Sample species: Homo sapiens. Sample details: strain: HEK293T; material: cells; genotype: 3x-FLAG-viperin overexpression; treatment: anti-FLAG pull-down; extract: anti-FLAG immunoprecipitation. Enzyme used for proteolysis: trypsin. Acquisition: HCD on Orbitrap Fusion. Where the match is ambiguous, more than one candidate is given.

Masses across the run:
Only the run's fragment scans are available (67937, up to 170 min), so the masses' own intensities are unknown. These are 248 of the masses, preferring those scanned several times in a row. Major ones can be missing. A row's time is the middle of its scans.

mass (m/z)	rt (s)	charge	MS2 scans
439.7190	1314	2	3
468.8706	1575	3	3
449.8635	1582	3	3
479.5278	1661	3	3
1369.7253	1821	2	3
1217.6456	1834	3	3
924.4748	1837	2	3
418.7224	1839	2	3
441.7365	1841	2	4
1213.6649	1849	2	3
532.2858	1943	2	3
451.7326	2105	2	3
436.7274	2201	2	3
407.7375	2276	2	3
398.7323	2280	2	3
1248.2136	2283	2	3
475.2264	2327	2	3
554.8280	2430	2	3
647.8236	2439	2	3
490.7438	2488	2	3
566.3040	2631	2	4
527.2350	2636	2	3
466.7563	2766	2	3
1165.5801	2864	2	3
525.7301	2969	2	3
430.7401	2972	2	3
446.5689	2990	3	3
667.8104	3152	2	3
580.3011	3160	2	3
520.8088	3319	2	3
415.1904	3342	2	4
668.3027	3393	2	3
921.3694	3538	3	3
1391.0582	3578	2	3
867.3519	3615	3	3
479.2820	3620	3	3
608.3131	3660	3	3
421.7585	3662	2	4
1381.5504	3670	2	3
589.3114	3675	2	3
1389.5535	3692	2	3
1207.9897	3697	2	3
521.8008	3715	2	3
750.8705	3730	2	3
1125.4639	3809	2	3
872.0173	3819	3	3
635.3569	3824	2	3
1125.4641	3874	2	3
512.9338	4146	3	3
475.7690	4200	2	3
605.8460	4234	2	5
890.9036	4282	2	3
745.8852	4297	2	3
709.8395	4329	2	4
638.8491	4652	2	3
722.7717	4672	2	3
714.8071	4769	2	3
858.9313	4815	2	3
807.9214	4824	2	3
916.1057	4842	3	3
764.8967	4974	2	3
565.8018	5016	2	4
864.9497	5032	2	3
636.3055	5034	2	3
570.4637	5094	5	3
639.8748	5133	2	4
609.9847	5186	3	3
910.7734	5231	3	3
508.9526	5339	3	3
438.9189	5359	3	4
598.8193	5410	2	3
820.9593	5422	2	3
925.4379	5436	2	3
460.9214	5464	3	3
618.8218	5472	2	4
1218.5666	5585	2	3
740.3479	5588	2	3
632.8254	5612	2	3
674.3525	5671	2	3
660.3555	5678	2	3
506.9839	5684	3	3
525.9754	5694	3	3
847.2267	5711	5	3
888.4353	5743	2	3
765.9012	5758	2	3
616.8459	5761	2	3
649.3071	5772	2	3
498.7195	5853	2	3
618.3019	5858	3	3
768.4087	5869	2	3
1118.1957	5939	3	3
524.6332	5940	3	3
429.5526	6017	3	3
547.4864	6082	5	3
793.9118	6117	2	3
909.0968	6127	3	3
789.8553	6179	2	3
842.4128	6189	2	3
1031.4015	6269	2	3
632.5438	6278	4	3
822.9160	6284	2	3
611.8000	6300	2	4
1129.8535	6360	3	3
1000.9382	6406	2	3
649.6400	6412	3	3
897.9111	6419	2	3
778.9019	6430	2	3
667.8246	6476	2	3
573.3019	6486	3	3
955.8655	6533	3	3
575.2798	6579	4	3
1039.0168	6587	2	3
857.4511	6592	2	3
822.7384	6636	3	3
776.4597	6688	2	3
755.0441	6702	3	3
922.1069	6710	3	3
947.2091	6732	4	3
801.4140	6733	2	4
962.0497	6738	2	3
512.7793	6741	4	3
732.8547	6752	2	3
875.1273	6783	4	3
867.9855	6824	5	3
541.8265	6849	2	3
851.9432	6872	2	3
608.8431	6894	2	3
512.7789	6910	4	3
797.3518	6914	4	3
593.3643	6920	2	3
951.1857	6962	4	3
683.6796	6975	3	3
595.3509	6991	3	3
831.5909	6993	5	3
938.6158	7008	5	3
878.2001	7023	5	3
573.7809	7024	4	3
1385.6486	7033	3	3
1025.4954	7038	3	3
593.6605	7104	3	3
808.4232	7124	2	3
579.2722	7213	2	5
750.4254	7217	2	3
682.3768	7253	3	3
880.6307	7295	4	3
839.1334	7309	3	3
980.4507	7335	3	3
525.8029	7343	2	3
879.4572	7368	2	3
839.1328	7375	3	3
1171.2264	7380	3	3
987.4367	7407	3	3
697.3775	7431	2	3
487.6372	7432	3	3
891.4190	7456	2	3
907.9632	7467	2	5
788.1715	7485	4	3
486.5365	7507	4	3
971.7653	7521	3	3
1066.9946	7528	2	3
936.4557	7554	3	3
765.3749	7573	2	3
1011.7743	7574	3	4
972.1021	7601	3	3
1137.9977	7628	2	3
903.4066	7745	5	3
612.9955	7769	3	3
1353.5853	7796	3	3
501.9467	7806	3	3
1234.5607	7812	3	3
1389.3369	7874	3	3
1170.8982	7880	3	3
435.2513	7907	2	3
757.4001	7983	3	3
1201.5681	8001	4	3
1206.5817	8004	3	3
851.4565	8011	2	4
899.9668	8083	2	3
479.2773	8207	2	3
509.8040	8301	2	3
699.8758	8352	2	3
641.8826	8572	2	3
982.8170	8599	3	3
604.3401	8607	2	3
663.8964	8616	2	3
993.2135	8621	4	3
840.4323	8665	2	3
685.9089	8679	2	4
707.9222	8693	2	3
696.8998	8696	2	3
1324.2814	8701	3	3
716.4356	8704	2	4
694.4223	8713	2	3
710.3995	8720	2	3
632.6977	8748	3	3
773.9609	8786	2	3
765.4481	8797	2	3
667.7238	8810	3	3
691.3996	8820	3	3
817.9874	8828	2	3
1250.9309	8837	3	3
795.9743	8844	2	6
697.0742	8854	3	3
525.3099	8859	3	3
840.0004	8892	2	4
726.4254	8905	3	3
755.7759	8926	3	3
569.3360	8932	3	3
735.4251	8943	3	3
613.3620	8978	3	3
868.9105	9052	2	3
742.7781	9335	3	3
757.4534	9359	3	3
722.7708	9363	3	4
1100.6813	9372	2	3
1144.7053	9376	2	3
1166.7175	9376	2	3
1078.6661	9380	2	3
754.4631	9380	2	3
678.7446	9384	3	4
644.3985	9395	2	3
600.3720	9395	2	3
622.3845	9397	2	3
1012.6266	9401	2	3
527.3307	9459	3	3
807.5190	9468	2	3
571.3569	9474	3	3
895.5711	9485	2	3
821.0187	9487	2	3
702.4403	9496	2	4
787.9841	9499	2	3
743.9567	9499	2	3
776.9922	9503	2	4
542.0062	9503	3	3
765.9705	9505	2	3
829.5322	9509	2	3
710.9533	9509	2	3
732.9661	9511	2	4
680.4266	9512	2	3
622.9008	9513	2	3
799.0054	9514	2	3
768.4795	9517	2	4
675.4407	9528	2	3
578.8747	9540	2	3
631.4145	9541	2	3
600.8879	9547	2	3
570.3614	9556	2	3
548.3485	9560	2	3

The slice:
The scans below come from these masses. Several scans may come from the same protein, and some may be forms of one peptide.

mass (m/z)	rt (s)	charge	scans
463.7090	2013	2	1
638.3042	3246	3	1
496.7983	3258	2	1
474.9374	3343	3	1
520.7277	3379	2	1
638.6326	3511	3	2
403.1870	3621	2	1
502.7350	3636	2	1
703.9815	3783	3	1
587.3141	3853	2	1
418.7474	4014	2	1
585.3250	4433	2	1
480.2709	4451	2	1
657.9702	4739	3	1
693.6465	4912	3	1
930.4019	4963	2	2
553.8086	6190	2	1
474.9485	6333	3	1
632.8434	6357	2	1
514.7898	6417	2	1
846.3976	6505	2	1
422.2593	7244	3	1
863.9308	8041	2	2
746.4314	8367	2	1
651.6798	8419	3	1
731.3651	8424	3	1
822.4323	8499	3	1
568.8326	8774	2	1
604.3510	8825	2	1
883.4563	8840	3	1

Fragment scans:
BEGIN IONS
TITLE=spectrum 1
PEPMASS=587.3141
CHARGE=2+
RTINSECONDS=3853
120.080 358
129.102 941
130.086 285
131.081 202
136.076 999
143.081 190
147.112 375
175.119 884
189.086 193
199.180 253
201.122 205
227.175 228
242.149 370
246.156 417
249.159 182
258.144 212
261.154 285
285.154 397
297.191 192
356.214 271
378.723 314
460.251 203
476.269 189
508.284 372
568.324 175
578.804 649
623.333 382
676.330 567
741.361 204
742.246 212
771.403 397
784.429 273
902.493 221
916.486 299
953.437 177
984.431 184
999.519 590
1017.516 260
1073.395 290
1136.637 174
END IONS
Peak identities:
120.080	immonium F
129.102	y(1)-H2O
130.086	y(1)-NH3
131.081	a(2)
147.112	y(1)
258.144	b(3)
476.269	y(4)
508.284	y(9)++
578.804	prec-NH3++
623.333	y(5)
916.486	y(8)
Candidates:
  SAVGHVFSLEK [uncertain]
Protein: Protein virilizer homolog (VIRMA, Q69YN4), if the peptide is right

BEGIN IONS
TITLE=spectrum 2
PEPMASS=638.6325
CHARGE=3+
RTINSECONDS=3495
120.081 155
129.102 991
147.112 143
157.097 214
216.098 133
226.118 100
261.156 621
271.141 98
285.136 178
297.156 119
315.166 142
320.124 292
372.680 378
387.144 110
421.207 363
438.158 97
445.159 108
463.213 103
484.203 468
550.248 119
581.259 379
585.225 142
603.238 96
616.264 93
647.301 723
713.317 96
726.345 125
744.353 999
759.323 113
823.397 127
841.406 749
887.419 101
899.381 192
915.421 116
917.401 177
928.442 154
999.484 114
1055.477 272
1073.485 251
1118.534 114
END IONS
Peak identities:
120.081	immonium F
129.102	a(2)
147.112	y(1)
157.097	b(2)
216.098	int NT
261.156	y(2)
271.141	b(3)
285.136	int FH
297.156	int VNT-H2O
315.166	int VNT
372.680	y(7)++
421.207	y(8)++
463.213	y(4)
484.203	int PPSSN[Deamidated]
550.248	y(5)
581.259	int PPPSSN[Deamidated]
647.301	y(6)
713.317	y(13)-H2O++
726.345	b(14)++
744.353	y(7)
823.397	y(8)-H2O
841.406	y(8)
887.419	a(8)
915.421	b(8)
928.442	y(9)
999.484	y(10)
1055.477	b(10)-H2O
1073.485	b(10)
Candidates:
  GVNTVFHC[Carbamidomethyl]ASPPPSSN[Deamidated]NK [probable]
  GVNTVFHC[Carbamidomethyl]ASPPPSSNN[Deamidated]K [outside chance]
Protein: Sterol-4-alpha-carboxylate 3-dehydrogenase, decarboxylating (NSDHL, Q15738)

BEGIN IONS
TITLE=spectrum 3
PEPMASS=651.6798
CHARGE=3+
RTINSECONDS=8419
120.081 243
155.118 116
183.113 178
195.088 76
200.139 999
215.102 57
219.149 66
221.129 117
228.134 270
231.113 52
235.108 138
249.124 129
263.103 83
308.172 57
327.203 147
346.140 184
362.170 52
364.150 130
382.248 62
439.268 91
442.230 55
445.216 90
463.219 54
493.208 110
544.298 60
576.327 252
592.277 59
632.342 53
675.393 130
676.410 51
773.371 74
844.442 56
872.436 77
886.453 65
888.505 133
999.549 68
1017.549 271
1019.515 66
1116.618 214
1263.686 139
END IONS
Peak identities:
120.081	immonium F
195.088	int HG
200.139	a(2)
215.102	int VD
221.129	int FT-CO
228.134	b(2)
231.113	int FT-H2O
235.108	int DF-CO
249.124	int FT
263.103	int DF
308.172	int GHI
327.203	b(3)
346.140	int DFT-H2O
362.170	int VDF
364.150	int DFT
382.248	y(3)
439.268	y(4)
442.230	b(4)
463.219	int VDFT
576.327	y(5)
632.342	y(11)++
675.393	y(6)
888.505	y(8)
1017.549	y(9)
1116.618	y(10)
1263.686	y(11)
Candidates:
  NLVDFTFVENVVHGHIL [secure]
Protein: Sterol-4-alpha-carboxylate 3-dehydrogenase, decarboxylating (NSDHL, Q15738)

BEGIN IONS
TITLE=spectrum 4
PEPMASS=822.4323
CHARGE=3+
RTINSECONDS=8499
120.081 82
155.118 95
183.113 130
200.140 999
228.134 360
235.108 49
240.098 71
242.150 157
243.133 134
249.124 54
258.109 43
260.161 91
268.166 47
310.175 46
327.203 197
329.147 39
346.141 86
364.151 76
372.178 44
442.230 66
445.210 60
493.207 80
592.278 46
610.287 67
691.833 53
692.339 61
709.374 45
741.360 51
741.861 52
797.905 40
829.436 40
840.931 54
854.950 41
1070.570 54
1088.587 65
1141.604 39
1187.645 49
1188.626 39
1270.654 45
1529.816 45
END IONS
Relative to scan 3, this peptide measures about 512.26 Da heavier. Shared peaks include that scan's b(2), b(3) and b(4). Shifted by that mass: that scan's y(5) to 1088.587 (y(10) here), y(6) to 1187.645 (y(11) here), y(9) to 1529.816 (y(14) here).
Peak identities:
120.081	immonium F
200.140	a(2)
228.134	b(2)
240.098	int EQ-H2O
242.150	y(2)-H2O
243.133	y(2)-NH3
249.124	int FT
258.109	int EQ
260.161	y(2)
310.175	b(3)-NH3
327.203	b(3)
329.147	int AEQ
346.141	int DFT-H2O
364.151	int DFT
372.178	y(3)-NH3
442.230	b(4)
1070.570	y(10)-H2O
1088.587	y(10)
1187.645	y(11)
1529.816	y(14)
Candidates:
  NLVDFTFVENVVHGHILAAEQL [probable]
Protein: Sterol-4-alpha-carboxylate 3-dehydrogenase, decarboxylating (NSDHL, Q15738)

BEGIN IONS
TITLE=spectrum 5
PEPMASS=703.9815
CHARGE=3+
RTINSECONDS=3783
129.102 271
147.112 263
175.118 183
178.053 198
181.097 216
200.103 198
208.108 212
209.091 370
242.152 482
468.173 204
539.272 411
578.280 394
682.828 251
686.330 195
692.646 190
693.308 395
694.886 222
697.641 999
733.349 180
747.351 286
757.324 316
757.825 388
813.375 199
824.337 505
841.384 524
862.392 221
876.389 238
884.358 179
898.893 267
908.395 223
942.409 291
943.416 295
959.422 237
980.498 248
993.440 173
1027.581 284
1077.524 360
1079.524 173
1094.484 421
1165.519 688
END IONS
Peak identities:
129.102	y(1)-H2O
147.112	y(1)
208.108	b(2)-H2O
209.091	b(2)-NH3
468.173	b(5)-NH3
578.280	y(5)
682.828	y(12)++
693.308	y(6)
697.641	prec-H2O+++
747.351	y(13)++
757.324	b(14)-H2O++
757.825	b(14)-NH3++
824.337	y(7)
841.384	y(15)++
884.358	b(8)-NH3
898.893	y(16)++
908.395	b(17)-H2O++
942.409	y(17)++
1094.484	y(10)-NH3
Candidates:
  QPSDGMERPSSLMDSSQEK at M+1 [secure]
Protein: Regulation of nuclear pre-mRNA domain-containing protein 2 (RPRD2, Q5VT52)

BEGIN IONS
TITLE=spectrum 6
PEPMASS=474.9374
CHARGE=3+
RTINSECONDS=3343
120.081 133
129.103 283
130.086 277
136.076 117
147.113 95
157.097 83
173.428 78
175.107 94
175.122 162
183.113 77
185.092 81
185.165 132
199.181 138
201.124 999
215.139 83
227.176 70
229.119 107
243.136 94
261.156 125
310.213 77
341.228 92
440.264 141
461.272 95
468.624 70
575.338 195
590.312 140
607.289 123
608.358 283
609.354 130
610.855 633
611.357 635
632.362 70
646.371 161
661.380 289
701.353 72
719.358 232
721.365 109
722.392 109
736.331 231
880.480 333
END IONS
Peak identities:
120.081	immonium F
175.107	a(2)
175.122	y(1)
185.092	b(2)-H2O
575.338	y(10)++
610.855	y(11)++
611.357	y(11)++ isotope
646.371	y(6)
661.380	y(12)++
880.480	y(8)
Candidates:
  TTAIRPHGIFGPR [secure]
Protein: Sterol-4-alpha-carboxylate 3-dehydrogenase, decarboxylating (NSDHL, Q15738)

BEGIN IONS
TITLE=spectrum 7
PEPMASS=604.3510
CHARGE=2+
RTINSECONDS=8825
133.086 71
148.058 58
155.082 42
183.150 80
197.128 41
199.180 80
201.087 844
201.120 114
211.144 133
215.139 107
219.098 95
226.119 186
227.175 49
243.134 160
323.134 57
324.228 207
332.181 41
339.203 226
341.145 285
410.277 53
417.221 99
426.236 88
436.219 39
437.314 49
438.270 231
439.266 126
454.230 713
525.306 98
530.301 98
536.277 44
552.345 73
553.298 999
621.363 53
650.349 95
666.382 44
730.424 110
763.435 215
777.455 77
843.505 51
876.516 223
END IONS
Peak identities:
183.150	int PI-CO
197.128	int VP
199.180	int IL-CO
201.087	y(2)-H2O
211.144	int PI
215.139	int IE-CO
219.098	y(2)
226.119	int PQ
227.175	int IL
243.134	int IE
323.134	b(3)-H2O
324.228	int PIL
332.181	y(3)
339.203	int PQL
341.145	b(3)
426.236	a(4)
436.219	b(4)-H2O
437.314	int PILI
438.270	int PQLV
454.230	b(4)
525.306	a(5)
536.277	b(5)-NH3
553.298	b(5)
650.349	b(6)
763.435	b(7)
876.516	b(8)
Candidates:
  DPQLVPILIEA [secure]
Protein: Sterol-4-alpha-carboxylate 3-dehydrogenase, decarboxylating (NSDHL, Q15738)

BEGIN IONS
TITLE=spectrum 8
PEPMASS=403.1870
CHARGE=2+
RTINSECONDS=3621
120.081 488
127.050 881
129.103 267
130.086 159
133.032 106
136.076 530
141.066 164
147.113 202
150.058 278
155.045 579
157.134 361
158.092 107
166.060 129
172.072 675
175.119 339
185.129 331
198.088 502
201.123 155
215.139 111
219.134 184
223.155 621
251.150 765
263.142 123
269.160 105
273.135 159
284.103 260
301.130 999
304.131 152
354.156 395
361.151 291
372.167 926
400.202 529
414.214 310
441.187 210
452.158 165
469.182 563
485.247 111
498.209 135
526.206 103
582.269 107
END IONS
Peak identities:
136.076	immonium Y
150.058	y(1)
155.045	b(2)-NH3
172.072	b(2)
263.142	y(2)
372.167	int AYH
400.202	y(3)
414.214	int YHL
485.247	int AYHL
526.206	b(5)-NH3
Candidates:
  GNAYHLM [probable]
Protein: Deubiquitinase DESI2 (DESI2, Q9BSY9)

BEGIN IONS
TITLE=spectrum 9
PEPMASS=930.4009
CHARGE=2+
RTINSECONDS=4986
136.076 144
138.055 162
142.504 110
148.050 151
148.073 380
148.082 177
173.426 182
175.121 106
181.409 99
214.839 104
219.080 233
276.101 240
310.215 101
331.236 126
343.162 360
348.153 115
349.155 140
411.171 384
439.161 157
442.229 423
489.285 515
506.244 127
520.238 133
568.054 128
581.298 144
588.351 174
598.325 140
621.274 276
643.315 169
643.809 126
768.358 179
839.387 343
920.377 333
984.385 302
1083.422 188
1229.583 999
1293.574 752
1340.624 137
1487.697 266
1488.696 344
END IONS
Peak identities:
136.076	immonium Y
175.121	y(1)
219.080	b(2)
276.101	b(3)
310.215	int PLV
349.155	int GYQ
411.171	a(4)
439.161	b(4)
506.244	y(4)
621.274	y(5)
920.377	y(8)-CH4SO
984.385	y(8)
1229.583	y(11)-CH4SO
1293.574	y(11)
Candidates:
  AM[Oxidation]GYQPLVTM[Oxidation]DDAMER [secure]
Protein: Sterol-4-alpha-carboxylate 3-dehydrogenase, decarboxylating (NSDHL, Q15738)

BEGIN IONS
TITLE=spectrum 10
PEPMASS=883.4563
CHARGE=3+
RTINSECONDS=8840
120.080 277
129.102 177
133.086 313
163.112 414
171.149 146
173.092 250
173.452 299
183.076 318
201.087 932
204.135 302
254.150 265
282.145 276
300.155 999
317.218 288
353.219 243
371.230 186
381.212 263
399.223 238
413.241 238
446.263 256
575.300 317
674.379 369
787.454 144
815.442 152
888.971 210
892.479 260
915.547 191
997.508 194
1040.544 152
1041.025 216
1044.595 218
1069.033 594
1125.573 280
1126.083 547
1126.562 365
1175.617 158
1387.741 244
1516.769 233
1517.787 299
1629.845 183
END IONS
Peak identities:
120.080	immonium F
129.102	y(1)-H2O
173.092	a(2)
183.076	b(2)-H2O
201.087	b(2)
204.135	y(2)
282.145	b(3)-H2O
300.155	b(3)
317.218	y(3)
371.230	a(4)
381.212	b(4)-H2O
399.223	b(4)
446.263	y(4)
575.300	y(5)
674.379	y(6)
787.454	y(7)
815.442	y(14)++
888.971	y(15)++
915.547	y(8)
1044.595	y(9)
1069.033	y(19)++
1125.573	y(20)++
1126.083	y(20)++ isotope
1387.741	y(12)
1516.769	y(13)
1629.845	y(14)
Candidates:
  EAVVLGSTDFLEDDIEKIVEELGK [secure]
Protein: Deubiquitinase DESI2 (DESI2, Q9BSY9)

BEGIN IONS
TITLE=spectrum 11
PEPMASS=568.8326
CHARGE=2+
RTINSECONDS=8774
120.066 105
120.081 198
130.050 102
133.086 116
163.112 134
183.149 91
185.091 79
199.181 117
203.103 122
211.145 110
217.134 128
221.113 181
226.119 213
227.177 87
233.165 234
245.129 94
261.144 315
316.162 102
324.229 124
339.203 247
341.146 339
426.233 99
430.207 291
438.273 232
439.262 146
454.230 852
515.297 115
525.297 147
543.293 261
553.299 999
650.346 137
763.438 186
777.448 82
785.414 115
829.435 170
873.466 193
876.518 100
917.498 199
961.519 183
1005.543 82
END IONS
Compared with scan 7, the neutral mass is about 71.04 Da lighter. The peaks in common include scan 7's b(3), b(4), b(5), b(6), b(7) and b(8). Shifted by that mass: scan 7's y(3) to 261.144 (y(2) here).
Peak identities:
130.050	y(1)-H2O
185.091	a(2)
261.144	y(2)
324.229	int PIL
339.203	int PQL
341.146	b(3)
426.233	a(4)
438.273	int PQLV
454.230	b(4)
553.299	b(5)
650.346	b(6)
763.438	b(7)
876.518	b(8)
Candidates:
  DPQLVPILIE [secure]
Protein: Sterol-4-alpha-carboxylate 3-dehydrogenase, decarboxylating (NSDHL, Q15738)

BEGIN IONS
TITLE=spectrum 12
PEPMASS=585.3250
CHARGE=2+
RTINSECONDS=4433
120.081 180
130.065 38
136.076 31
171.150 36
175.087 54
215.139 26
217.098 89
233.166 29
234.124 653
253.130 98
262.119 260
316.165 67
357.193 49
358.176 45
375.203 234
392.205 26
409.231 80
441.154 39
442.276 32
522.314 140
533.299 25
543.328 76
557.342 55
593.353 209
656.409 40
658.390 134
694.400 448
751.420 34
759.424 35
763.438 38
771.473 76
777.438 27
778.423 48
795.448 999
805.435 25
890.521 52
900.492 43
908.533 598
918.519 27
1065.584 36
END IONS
Peak identities:
120.081	immonium F
215.139	int LT
234.124	a(2)
253.130	y(2)
262.119	b(2)
357.193	b(3)-H2O
358.176	b(3)-NH3
375.203	b(3)
392.205	y(3)-NH3
409.231	y(3)
442.276	int TAIR
522.314	y(4)
593.353	y(5)
694.400	y(6)
777.438	y(7)-H2O
778.423	y(7)-NH3
795.448	y(7)
890.521	y(8)-H2O
900.492	b(8)-NH3
908.533	y(8)
Candidates:
  NFLTTAIRPH [secure]
Protein: Sterol-4-alpha-carboxylate 3-dehydrogenase, decarboxylating (NSDHL, Q15738)

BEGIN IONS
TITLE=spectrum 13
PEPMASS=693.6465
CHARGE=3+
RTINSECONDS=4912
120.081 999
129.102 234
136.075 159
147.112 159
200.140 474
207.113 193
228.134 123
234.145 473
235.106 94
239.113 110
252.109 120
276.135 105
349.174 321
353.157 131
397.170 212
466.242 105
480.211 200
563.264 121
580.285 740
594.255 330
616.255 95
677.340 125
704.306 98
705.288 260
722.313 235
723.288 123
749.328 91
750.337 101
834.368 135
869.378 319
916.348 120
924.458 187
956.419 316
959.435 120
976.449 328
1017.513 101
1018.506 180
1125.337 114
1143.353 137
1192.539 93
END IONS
Peak identities:
120.081	immonium F
129.102	y(1)-H2O
147.112	y(1)
200.140	a(2)
207.113	int FS-CO
228.134	b(2)
234.145	y(2)
235.106	int FS
239.113	int TH
252.109	int HN
276.135	int FQ
349.174	y(3)
353.157	int THN
397.170	int PPSD
466.242	b(4)
480.211	y(4)
563.264	b(5)-NH3
580.285	b(5)
594.255	y(5)
677.340	b(6)
704.306	y(6)-H2O
705.288	y(6)-NH3
722.313	y(6)
750.337	y(13)++
869.378	y(7)
956.419	y(8)
959.435	b(9)-NH3
976.449	b(9)
1192.539	b(11)-H2O
Candidates:
  NLTHNPPSDFSFQNMN[Deamidated]SK [secure]
Protein: Serine/threonine-protein kinase 38-like (STK38L, Q9Y2H1)

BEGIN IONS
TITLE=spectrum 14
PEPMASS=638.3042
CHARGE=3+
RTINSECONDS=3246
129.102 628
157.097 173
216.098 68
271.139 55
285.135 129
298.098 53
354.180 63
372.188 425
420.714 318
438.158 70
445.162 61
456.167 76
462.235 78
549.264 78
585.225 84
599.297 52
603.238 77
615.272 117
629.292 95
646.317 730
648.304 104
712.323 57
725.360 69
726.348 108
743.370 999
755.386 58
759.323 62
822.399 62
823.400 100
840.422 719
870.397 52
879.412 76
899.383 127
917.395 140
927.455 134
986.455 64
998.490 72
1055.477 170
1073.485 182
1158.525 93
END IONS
Compared with scan 2, this peptide measures about 0.98 Da lighter. Recurring here: scan 2's b(2), b(3), b(10) and b(14)++. Shifted by that mass: scan 2's y(4) to 462.235, y(5) to 549.264, y(6) to 646.317, y(7) to 743.370, y(8) to 840.422.
Peak identities:
129.102	a(2)
157.097	b(2)
216.098	int NT
271.139	b(3)
285.135	int FH
298.098	int HC[Carbamidomethyl]
354.180	b(4)-H2O
372.188	b(4)
420.714	y(8)++
456.167	int HC[Carbamidomethyl]AS
462.235	y(4)
549.264	y(5)
629.292	y(6)-NH3
646.317	y(6)
725.360	y(7)-H2O
726.348	b(14)++
743.370	y(7)
755.386	b(7)
823.400	y(8)-NH3
840.422	y(8)
870.397	y(16)-NH3++
927.455	y(9)
986.455	b(9)
998.490	y(10)
1055.477	b(10)-H2O
1073.485	b(10)
1158.525	y(11)
Candidates:
  GVNTVFHC[Carbamidomethyl]ASPPPSSNNK [secure]
Protein: Sterol-4-alpha-carboxylate 3-dehydrogenase, decarboxylating (NSDHL, Q15738)

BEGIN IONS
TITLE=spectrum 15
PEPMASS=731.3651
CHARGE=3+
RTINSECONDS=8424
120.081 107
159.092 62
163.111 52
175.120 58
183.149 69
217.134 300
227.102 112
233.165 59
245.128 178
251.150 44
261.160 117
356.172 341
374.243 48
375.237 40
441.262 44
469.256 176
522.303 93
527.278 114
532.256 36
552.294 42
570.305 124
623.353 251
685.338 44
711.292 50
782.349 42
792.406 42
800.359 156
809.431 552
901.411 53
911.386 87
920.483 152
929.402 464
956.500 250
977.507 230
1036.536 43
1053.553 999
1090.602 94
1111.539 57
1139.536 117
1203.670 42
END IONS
Peak identities:
120.081	immonium F
159.092	immonium W
175.120	y(1)
227.102	int EP
233.165	int FL-CO
245.128	y(2)-NH3
251.150	int HI
261.160	int FL
356.172	b(3)
375.237	y(3)
441.262	a(4)
469.256	b(4)
522.303	y(4)
527.278	y(8)++
532.256	int PFWT
552.294	b(5)-H2O
570.305	b(5)
623.353	y(5)
685.338	b(6)
782.349	b(7)-H2O
792.406	y(6)-NH3
800.359	b(7)
809.431	y(6)
901.411	a(8)
911.386	b(8)-H2O
929.402	b(8)
956.500	y(7)
1036.536	y(8)-NH3
1053.553	y(8)
1111.539	a(10)
1139.536	b(10)
Candidates:
  AFHITN[Deamidated]DEPIPFWTFLSR [secure]
Protein: Sterol-4-alpha-carboxylate 3-dehydrogenase, decarboxylating (NSDHL, Q15738)

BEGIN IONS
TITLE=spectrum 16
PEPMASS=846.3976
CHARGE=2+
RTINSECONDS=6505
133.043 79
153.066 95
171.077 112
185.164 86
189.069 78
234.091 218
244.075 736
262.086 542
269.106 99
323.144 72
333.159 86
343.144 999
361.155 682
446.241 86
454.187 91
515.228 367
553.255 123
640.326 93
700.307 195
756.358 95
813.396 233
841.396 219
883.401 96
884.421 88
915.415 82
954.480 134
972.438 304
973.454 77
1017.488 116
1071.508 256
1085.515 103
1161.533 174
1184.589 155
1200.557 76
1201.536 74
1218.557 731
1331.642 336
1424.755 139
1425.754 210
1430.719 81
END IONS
Peak identities:
133.043	a(1)
234.091	a(2)
244.075	b(2)-H2O
262.086	b(2)
269.106	int HM
323.144	int GQH
333.159	a(3)
343.144	b(3)-H2O
361.155	b(3)
446.241	int FLGQ
454.187	int GQHM
515.228	y(4)
700.307	y(6)
813.396	y(7)
1017.488	y(9)
1161.533	y(11)
1200.557	y(12)-H2O
1201.536	y(12)-NH3
1218.557	y(12)
1331.642	y(13)
1430.719	y(14)
Candidates:
  C[Carbamidomethyl]TVIGGSGFLGQHMVE [secure]
Protein: Sterol-4-alpha-carboxylate 3-dehydrogenase, decarboxylating (NSDHL, Q15738)

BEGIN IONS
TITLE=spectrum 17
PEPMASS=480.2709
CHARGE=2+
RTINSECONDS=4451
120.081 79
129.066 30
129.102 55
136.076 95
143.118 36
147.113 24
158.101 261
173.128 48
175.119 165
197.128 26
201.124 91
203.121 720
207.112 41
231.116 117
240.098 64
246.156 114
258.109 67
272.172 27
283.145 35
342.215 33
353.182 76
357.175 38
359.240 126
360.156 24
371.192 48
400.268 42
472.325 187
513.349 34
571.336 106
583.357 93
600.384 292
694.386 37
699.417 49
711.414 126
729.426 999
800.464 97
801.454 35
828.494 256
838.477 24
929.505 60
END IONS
Peak identities:
175.119	y(1)
203.121	a(2)
231.116	b(2)
240.098	int EQ-H2O
246.156	y(2)
258.109	int EQ
342.215	y(3)-NH3
353.182	int EQL-H2O
357.175	int VEQ
359.240	y(3)
360.156	b(3)
371.192	int EQL
472.325	y(4)
583.357	y(5)-NH3
600.384	y(5)
711.414	y(6)-H2O
729.426	y(6)
828.494	y(7)
Candidates:
  MVEQLLAR [secure]
Protein: Sterol-4-alpha-carboxylate 3-dehydrogenase, decarboxylating (NSDHL, Q15738)

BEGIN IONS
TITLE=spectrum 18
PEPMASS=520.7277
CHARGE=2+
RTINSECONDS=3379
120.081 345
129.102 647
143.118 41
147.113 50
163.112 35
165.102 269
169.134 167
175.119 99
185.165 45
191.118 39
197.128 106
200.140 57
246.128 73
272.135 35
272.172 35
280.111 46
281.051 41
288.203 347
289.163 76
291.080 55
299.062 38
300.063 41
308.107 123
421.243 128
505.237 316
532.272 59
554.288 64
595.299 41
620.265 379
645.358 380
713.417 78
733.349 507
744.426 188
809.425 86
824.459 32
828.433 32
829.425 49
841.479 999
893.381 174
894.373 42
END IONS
Peak identities:
120.081	immonium F
175.119	y(1)
272.135	y(2)-NH3
280.111	a(2)
289.163	y(2)
308.107	b(2)
505.237	y(4)
620.265	y(5)
733.349	y(6)
893.381	y(7)
Candidates:
  FC[Carbamidomethyl]IDSENR [secure]
Protein: Serine/threonine-protein kinase 38-like (STK38L, Q9Y2H1)
Probable second peptide in the scan: AKPVLEDLR (2+), giving b(2) 200.140, y(2) 288.203, y(4) 532.272, y(5) 645.358, y(6) 744.426, y(7) 841.479

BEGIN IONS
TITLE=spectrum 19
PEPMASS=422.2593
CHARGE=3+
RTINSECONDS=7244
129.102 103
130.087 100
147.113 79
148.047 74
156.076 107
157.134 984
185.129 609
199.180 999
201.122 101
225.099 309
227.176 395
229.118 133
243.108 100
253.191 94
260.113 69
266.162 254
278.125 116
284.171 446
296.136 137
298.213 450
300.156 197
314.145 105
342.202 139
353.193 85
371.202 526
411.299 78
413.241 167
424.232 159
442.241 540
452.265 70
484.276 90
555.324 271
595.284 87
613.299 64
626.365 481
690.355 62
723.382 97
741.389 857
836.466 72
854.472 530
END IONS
Peak identities:
129.102	y(1)-H2O
130.087	y(1)-NH3
147.113	y(1)
157.134	int LA-CO
185.129	int LA
199.180	a(2)
201.122	int LD-CO
225.099	int SH
227.176	b(2)
229.118	int LD
266.162	y(2)-H2O
278.125	int ASH-H2O
284.171	y(2)
296.136	int ASH
298.213	b(3)
300.156	int LDA
342.202	int LLD
353.193	y(3)-H2O
371.202	y(3)
411.299	b(4)
413.241	int ALLD
424.232	y(4)-H2O
442.241	y(4)
555.324	y(5)
626.365	y(6)
723.382	y(7)-H2O
741.389	y(7)
836.466	y(8)-H2O
854.472	y(8)
Candidates:
  LLALLDALASHK [secure]
Protein: Protein virilizer homolog (VIRMA, Q69YN4)

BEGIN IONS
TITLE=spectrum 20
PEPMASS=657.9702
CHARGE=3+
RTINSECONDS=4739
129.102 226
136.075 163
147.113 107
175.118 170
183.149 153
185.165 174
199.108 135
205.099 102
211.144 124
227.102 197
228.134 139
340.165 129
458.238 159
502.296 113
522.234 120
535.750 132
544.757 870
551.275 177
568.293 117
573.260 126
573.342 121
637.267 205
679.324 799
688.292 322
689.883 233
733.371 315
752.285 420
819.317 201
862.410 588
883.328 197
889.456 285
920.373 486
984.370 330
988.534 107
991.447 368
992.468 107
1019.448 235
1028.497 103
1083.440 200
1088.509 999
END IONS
Against scan 9, this peptide measures about 112.10 Da heavier. The peaks in common include scan 9's y(1) and y(8). Shifted by that mass: scan 9's b(4) to 551.275 (b(5) here).
Peak identities:
136.075	immonium Y
175.118	y(1)
340.165	b(6)++
458.238	y(4)-CH4SO
522.234	y(4)
551.275	b(5)
573.260	y(5)-CH4SO
637.267	y(5)
679.324	b(6)
688.292	y(6)-CH4SO
752.285	y(6)
883.328	y(7)
889.456	b(8)
920.373	y(8)-CH4SO
984.370	y(8)
988.534	b(9)
1019.448	y(9)-CH4SO
1083.440	y(9)
Candidates:
  KAMGYQPLVTMDDAM[Oxidation]ER [secure]
Protein: Sterol-4-alpha-carboxylate 3-dehydrogenase, decarboxylating (NSDHL, Q15738)

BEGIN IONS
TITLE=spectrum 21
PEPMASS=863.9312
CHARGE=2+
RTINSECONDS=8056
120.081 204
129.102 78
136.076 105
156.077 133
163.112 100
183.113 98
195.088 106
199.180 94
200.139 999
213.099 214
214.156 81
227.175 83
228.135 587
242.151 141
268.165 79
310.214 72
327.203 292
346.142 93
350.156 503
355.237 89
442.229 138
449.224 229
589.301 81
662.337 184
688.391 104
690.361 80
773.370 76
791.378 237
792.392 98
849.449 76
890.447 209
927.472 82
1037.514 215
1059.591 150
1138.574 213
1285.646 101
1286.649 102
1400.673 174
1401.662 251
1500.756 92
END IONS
Against scan 3, the neutral mass is about 226.17 Da lighter. Shared peaks include that scan's b(2), b(3) and b(4). Shifted by that mass: scan 3's y(3) to 156.077 (y(1) here), y(4) to 213.099 (y(2) here), y(5) to 350.156 (y(3) here), y(6) to 449.224 (y(4) here), y(8) to 662.337 (y(6) here).
Peak identities:
120.081	immonium F
156.077	y(1)
195.088	y(2)-H2O
200.139	a(2)
213.099	y(2)
228.135	b(2)
327.203	b(3)
350.156	y(3)
442.229	b(4)
449.224	y(4)
589.301	b(5)
662.337	y(6)
773.370	y(7)-H2O
791.378	y(7)
890.447	y(8)
1037.514	y(9)
1138.574	y(10)
1285.646	y(11)
1286.649	y(11) isotope
1400.673	y(12)
Candidates:
  NLVDFTFVENVVHGH [secure]
Protein: Sterol-4-alpha-carboxylate 3-dehydrogenase, decarboxylating (NSDHL, Q15738)

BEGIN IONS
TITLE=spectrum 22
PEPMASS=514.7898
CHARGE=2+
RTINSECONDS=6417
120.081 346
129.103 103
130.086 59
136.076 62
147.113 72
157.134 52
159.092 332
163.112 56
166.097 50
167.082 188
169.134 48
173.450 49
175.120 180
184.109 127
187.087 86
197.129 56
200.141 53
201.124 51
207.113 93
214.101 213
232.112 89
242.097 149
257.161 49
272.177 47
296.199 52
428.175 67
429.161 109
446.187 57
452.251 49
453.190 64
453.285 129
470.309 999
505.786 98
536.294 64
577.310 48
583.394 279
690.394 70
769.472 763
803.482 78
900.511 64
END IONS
Peak identities:
159.092	immonium W
169.134	int PV-CO
175.120	y(1)
197.129	int PV
232.112	a(2)
242.097	b(2)-H2O
257.161	y(2)-NH3
296.199	int PVV
428.175	b(3)-H2O
429.161	b(3)-NH3
446.187	b(3)
453.285	y(4)-NH3
470.309	y(4)
505.786	prec-H2O++
583.394	y(5)
769.472	y(6)
900.511	y(7)
Candidates:
  QMWLPVVR [secure]
Protein: Phosphoglycerate mutase 1 (PGAM1, P18669) (or a close relative)

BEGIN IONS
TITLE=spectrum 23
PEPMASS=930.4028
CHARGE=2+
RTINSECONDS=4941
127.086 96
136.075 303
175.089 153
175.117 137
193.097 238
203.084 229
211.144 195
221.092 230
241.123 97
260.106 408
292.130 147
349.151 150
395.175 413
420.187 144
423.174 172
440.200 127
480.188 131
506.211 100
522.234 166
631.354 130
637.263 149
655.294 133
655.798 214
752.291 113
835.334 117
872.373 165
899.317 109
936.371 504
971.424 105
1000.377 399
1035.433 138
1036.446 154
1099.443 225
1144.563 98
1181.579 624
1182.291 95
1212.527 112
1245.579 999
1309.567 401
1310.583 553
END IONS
Against scan 20, the neutral mass is about 112.10 Da lighter. Shared peaks include that scan's y(1), y(4), y(5) and y(6).
Peak identities:
136.075	immonium Y
175.089	a(2)
175.117	y(1)
203.084	b(2)
260.106	b(3)
349.151	int GYQ
395.175	a(4)
423.174	b(4)
522.234	y(4)
637.263	y(5)
655.294	y(11)++
752.291	y(6)
899.317	y(7)
936.371	y(8)-CH4SO
1000.377	y(8)
1099.443	y(9)
1212.527	y(10)
1245.579	y(11)-CH4SO
1309.567	y(11)
Candidates:
  AMGYQPLVTM[Oxidation]DDAM[Oxidation]ER [secure]
Protein: Sterol-4-alpha-carboxylate 3-dehydrogenase, decarboxylating (NSDHL, Q15738)

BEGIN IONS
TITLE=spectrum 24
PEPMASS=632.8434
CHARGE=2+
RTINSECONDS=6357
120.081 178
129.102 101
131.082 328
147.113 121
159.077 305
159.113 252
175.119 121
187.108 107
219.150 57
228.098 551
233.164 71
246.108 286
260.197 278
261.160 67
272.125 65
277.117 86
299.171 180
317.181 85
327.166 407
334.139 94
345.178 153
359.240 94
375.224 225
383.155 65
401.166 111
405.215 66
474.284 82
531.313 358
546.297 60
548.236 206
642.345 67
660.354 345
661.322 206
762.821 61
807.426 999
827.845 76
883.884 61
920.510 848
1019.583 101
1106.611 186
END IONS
Peak identities:
120.081	immonium F
129.102	y(1)-H2O
131.082	a(2)
147.113	y(1)
159.077	b(2)
159.113	int SV-CO
187.108	int SV
228.098	b(3)-H2O
233.164	int IF-CO
246.108	b(3)
260.197	y(2)
261.160	int IF
272.125	int GVD
277.117	int FE
317.181	a(4)
327.166	b(4)-H2O
334.139	int FEG
345.178	b(4)
375.224	y(3)
401.166	int EGVD
531.313	y(5)
642.345	y(6)-H2O
660.354	y(6)
807.426	y(7)
920.510	y(8)
1019.583	y(9)
1106.611	y(10)
Candidates:
  SASVIFEGVDIK [secure]
Protein: Sterol-4-alpha-carboxylate 3-dehydrogenase, decarboxylating (NSDHL, Q15738)

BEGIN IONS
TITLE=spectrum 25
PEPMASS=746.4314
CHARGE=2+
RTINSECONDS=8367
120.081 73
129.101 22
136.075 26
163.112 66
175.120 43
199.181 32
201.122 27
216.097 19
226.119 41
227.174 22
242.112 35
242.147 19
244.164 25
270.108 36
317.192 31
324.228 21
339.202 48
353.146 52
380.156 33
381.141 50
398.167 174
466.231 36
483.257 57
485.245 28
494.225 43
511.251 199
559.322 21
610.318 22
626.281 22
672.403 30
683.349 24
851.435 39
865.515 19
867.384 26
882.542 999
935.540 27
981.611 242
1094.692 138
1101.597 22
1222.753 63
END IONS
Peak identities:
175.120	y(1)
199.181	int IL-CO
226.119	int PQ
227.174	int IL
242.112	a(2)
270.108	b(2)
317.192	y(3)
324.228	int PIL
339.202	int PQL
380.156	b(3)-H2O
381.141	b(3)-NH3
398.167	b(3)
483.257	a(4)
494.225	b(4)-NH3
511.251	b(4)
559.322	y(5)
610.318	b(5)
672.403	y(6)
865.515	y(8)-NH3
882.542	y(8)
981.611	y(9)
1094.692	y(10)
1222.753	y(11)
Candidates:
  [Carbamidomethyl]-DPQLVPILIEAAR [favoured]
Protein: Sterol-4-alpha-carboxylate 3-dehydrogenase, decarboxylating (NSDHL, Q15738), if the peptide is right

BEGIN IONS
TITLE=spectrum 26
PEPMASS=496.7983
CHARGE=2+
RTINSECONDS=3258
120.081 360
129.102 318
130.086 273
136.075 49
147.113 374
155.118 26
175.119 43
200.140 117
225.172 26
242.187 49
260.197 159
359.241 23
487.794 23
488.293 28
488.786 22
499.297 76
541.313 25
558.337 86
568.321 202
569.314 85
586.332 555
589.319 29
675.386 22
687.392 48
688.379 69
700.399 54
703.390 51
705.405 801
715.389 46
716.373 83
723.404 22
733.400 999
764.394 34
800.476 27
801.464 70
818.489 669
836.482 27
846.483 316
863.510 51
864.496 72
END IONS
Peak identities:
120.081	immonium F
129.102	y(1)-H2O
130.086	y(1)-NH3
147.113	y(1)
242.187	y(2)-H2O
260.197	y(2)
487.794	prec-H2O++
499.297	b(5)
558.337	a(6)
568.321	b(6)-H2O
586.332	b(6)
705.405	a(7)
715.389	b(7)-H2O
716.373	b(7)-NH3
723.404	y(7)
733.400	b(7)
818.489	a(8)
836.482	y(8)
846.483	b(8)
Candidates:
  RIATGSFLK [secure]
Protein: Bifunctional phosphoribosylaminoimidazole carboxylase/phosphoribosylaminoimidazole succinocarboxamide synthetase (PAICS, P22234)

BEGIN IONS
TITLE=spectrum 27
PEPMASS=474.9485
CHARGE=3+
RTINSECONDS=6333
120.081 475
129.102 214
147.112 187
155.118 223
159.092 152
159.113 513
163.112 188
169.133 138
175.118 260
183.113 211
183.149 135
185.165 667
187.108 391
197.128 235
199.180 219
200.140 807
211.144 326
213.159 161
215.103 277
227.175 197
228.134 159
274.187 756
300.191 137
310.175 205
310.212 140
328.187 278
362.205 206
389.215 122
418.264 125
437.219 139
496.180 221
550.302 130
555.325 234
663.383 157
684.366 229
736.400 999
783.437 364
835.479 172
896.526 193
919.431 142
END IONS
Peak identities:
129.102	y(1)-H2O
147.112	y(1)
200.140	a(2)
228.134	b(2)
300.191	int LSV
418.264	y(4)
555.325	y(5)
684.366	y(6)
783.437	y(7)
896.526	y(8)
Candidates:
  NLSVLLVEHALSK [secure]
Protein: Staphylococcal nuclease domain-containing protein 1 (SND1, Q7KZF4)

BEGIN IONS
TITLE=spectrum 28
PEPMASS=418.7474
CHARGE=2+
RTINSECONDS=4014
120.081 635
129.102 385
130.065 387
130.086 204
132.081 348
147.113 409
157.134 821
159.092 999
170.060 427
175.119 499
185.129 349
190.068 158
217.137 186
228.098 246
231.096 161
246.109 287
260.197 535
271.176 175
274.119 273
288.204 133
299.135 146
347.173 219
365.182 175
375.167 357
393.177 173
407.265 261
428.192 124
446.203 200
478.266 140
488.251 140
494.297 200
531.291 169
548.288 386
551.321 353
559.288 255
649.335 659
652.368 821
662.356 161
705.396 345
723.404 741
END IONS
Against scan 26, this peptide measures about 156.10 Da lighter. Recurring here: scan 26's y(1), y(2) and y(7).
Peak identities:
120.081	immonium F
129.102	y(1)-H2O
130.086	y(1)-NH3
147.113	y(1)
157.134	a(2)
185.129	b(2)
228.098	int TGS-H2O
246.109	int TGS
260.197	y(2)
393.177	int TGSF
407.265	y(3)
494.297	y(4)
551.321	y(5)
559.288	b(6)-H2O
652.368	y(6)
705.396	y(7)-H2O
723.404	y(7)
Candidates:
  IATGSFLK [secure]
Protein: Bifunctional phosphoribosylaminoimidazole carboxylase/phosphoribosylaminoimidazole succinocarboxamide synthetase (PAICS, P22234)

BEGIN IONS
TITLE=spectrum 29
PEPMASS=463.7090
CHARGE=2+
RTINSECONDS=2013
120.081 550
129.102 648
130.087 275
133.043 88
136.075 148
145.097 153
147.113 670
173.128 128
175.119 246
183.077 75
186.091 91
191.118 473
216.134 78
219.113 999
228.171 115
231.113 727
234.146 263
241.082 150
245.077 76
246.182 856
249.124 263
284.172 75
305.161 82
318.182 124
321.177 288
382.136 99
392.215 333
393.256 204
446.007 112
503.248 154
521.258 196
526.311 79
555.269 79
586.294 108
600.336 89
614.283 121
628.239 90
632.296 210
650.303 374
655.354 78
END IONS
Peak identities:
120.081	immonium F
129.102	y(1)-H2O
130.087	y(1)-NH3
147.113	y(1)
216.134	y(2)-H2O
234.146	y(2)
249.124	a(2)
321.177	y(3)
392.215	y(4)
503.248	y(5)-H2O
521.258	y(5)
632.296	y(6)-H2O
650.303	y(6)
Candidates:
  EFEEASSK [secure]
Protein: Regulation of nuclear pre-mRNA domain-containing protein 2 (RPRD2, Q5VT52)

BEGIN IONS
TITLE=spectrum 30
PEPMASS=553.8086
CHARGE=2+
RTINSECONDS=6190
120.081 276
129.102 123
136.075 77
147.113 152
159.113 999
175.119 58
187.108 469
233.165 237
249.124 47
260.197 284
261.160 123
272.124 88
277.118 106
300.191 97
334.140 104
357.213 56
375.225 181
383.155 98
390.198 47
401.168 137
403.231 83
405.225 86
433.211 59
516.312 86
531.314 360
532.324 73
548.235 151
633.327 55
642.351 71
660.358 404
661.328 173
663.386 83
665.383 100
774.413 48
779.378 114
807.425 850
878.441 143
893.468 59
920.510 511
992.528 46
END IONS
Compared with scan 24, the neutral mass is about 158.07 Da lighter. Recurring here: that scan's y(1), y(2), y(3), y(5), y(6), y(7) and y(8). Shifted by that mass: that scan's b(4) to 187.108 (b(2) here).
Peak identities:
120.081	immonium F
129.102	y(1)-H2O
147.113	y(1)
159.113	a(2)
187.108	b(2)
233.165	int IF-CO
249.124	int FE-CO
260.197	y(2)
261.160	int IF
272.124	int GVD
277.118	int FE
300.191	b(3)
334.140	int FEG
357.213	y(3)-H2O
375.225	y(3)
401.168	int EGVD
433.211	int FEGV
531.314	y(5)
633.327	b(6)
642.351	y(6)-H2O
660.358	y(6)
807.425	y(7)
920.510	y(8)
Candidates:
  SVIFEGVDIK [secure]
Protein: Sterol-4-alpha-carboxylate 3-dehydrogenase, decarboxylating (NSDHL, Q15738)

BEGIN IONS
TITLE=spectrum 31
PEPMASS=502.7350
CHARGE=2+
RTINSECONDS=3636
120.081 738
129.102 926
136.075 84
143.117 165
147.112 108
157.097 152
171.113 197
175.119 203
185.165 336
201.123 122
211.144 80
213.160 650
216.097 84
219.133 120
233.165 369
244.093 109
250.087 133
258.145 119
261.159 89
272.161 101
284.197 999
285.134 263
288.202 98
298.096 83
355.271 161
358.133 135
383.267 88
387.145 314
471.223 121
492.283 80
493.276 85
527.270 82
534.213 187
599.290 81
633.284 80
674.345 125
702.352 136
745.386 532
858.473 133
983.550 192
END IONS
Peak identities:
120.081	immonium F
129.102	a(2)
157.097	b(2)
250.087	y(2)
387.145	y(3)
534.213	y(4)
633.284	y(5)
Candidates:
  GVNTVFHC[Carbamidomethyl]A [probable]
Protein: Sterol-4-alpha-carboxylate 3-dehydrogenase, decarboxylating (NSDHL, Q15738)

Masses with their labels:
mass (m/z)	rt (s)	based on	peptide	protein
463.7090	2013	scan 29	EFEEASSK	RPRD2
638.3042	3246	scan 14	GVNTVFHC[Carbamidomethyl]ASPPPSSNNK	NSDHL
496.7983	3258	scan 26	RIATGSFLK	PAICS
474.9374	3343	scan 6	TTAIRPHGIFGPR	NSDHL
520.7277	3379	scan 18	FC[Carbamidomethyl]IDSENR	STK38L
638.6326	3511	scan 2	GVNTVFHC[Carbamidomethyl]ASPPPSSN[Deamidated]NK (site uncertain)	NSDHL
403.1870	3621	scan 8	GNAYHLM	DESI2
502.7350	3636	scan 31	GVNTVFHC[Carbamidomethyl]A	NSDHL
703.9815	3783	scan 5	QPSDGMERPSSLMDSSQEK at M+1	RPRD2
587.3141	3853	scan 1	SAVGHVFSLEK (uncertain)	VIRMA, if the peptide is right
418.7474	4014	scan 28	IATGSFLK	PAICS
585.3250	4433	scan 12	NFLTTAIRPH	NSDHL
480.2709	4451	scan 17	MVEQLLAR	NSDHL
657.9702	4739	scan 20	KAMGYQPLVTMDDAM[Oxidation]ER	NSDHL
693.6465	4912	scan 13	NLTHNPPSDFSFQNMN[Deamidated]SK	STK38L
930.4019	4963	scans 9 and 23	AMGYQPLVTM[Oxidation]DDAM[Oxidation]ER	NSDHL
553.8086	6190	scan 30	SVIFEGVDIK	NSDHL
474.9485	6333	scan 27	NLSVLLVEHALSK	SND1
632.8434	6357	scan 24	SASVIFEGVDIK	NSDHL
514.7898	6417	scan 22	QMWLPVVR	PGAM1 (or a close relative)
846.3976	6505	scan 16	C[Carbamidomethyl]TVIGGSGFLGQHMVE	NSDHL
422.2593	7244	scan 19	LLALLDALASHK	VIRMA
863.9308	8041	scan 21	NLVDFTFVENVVHGH	NSDHL
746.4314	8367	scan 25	[Carbamidomethyl]-DPQLVPILIEAAR (uncertain)	NSDHL, if the peptide is right
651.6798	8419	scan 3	NLVDFTFVENVVHGHIL	NSDHL
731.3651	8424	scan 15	AFHITN[Deamidated]DEPIPFWTFLSR	NSDHL
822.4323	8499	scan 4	NLVDFTFVENVVHGHILAAEQL	NSDHL
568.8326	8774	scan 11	DPQLVPILIE	NSDHL
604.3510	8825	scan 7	DPQLVPILIEA	NSDHL
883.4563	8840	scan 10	EAVVLGSTDFLEDDIEKIVEELGK	DESI2

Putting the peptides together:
- Scans 2, 3, 4, 6, 7, 9, 11, 12, 14, 15, 16, 17, 20, 21, 23, 24, 30 and 31: 16 peptides of Sterol-4-alpha-carboxylate 3-dehydrogenase, decarboxylating (NSDHL, Q15738). These scans cover residues 40-60, 97-114, 145-156, 192-218, 233-254, 264-281 and 345-361 of its 373 residues. Scan 25 may belong here too.
- Scans 5 and 29: 2 peptides of Regulation of nuclear pre-mRNA domain-containing protein 2 (RPRD2, Q5VT52). These scans cover residues 242-249 and 802-820 of its 1461 residues.
- Scans 8 and 10: 2 peptides of Deubiquitinase DESI2 (DESI2, Q9BSY9). These scans cover residues 71-94 and 98-104 of its 194 residues.
- Scans 13 and 18: 2 peptides of Serine/threonine-protein kinase 38-like (STK38L, Q9Y2H1). These scans cover residues 249-266 and 361-368 of its 464 residues.
- Scans 26 and 28: 2 peptides of Bifunctional phosphoribosylaminoimidazole carboxylase/phosphoribosylaminoimidazole succinocarboxamide synthetase (PAICS, P22234). These scans cover residues 102-110 of its 425 residues.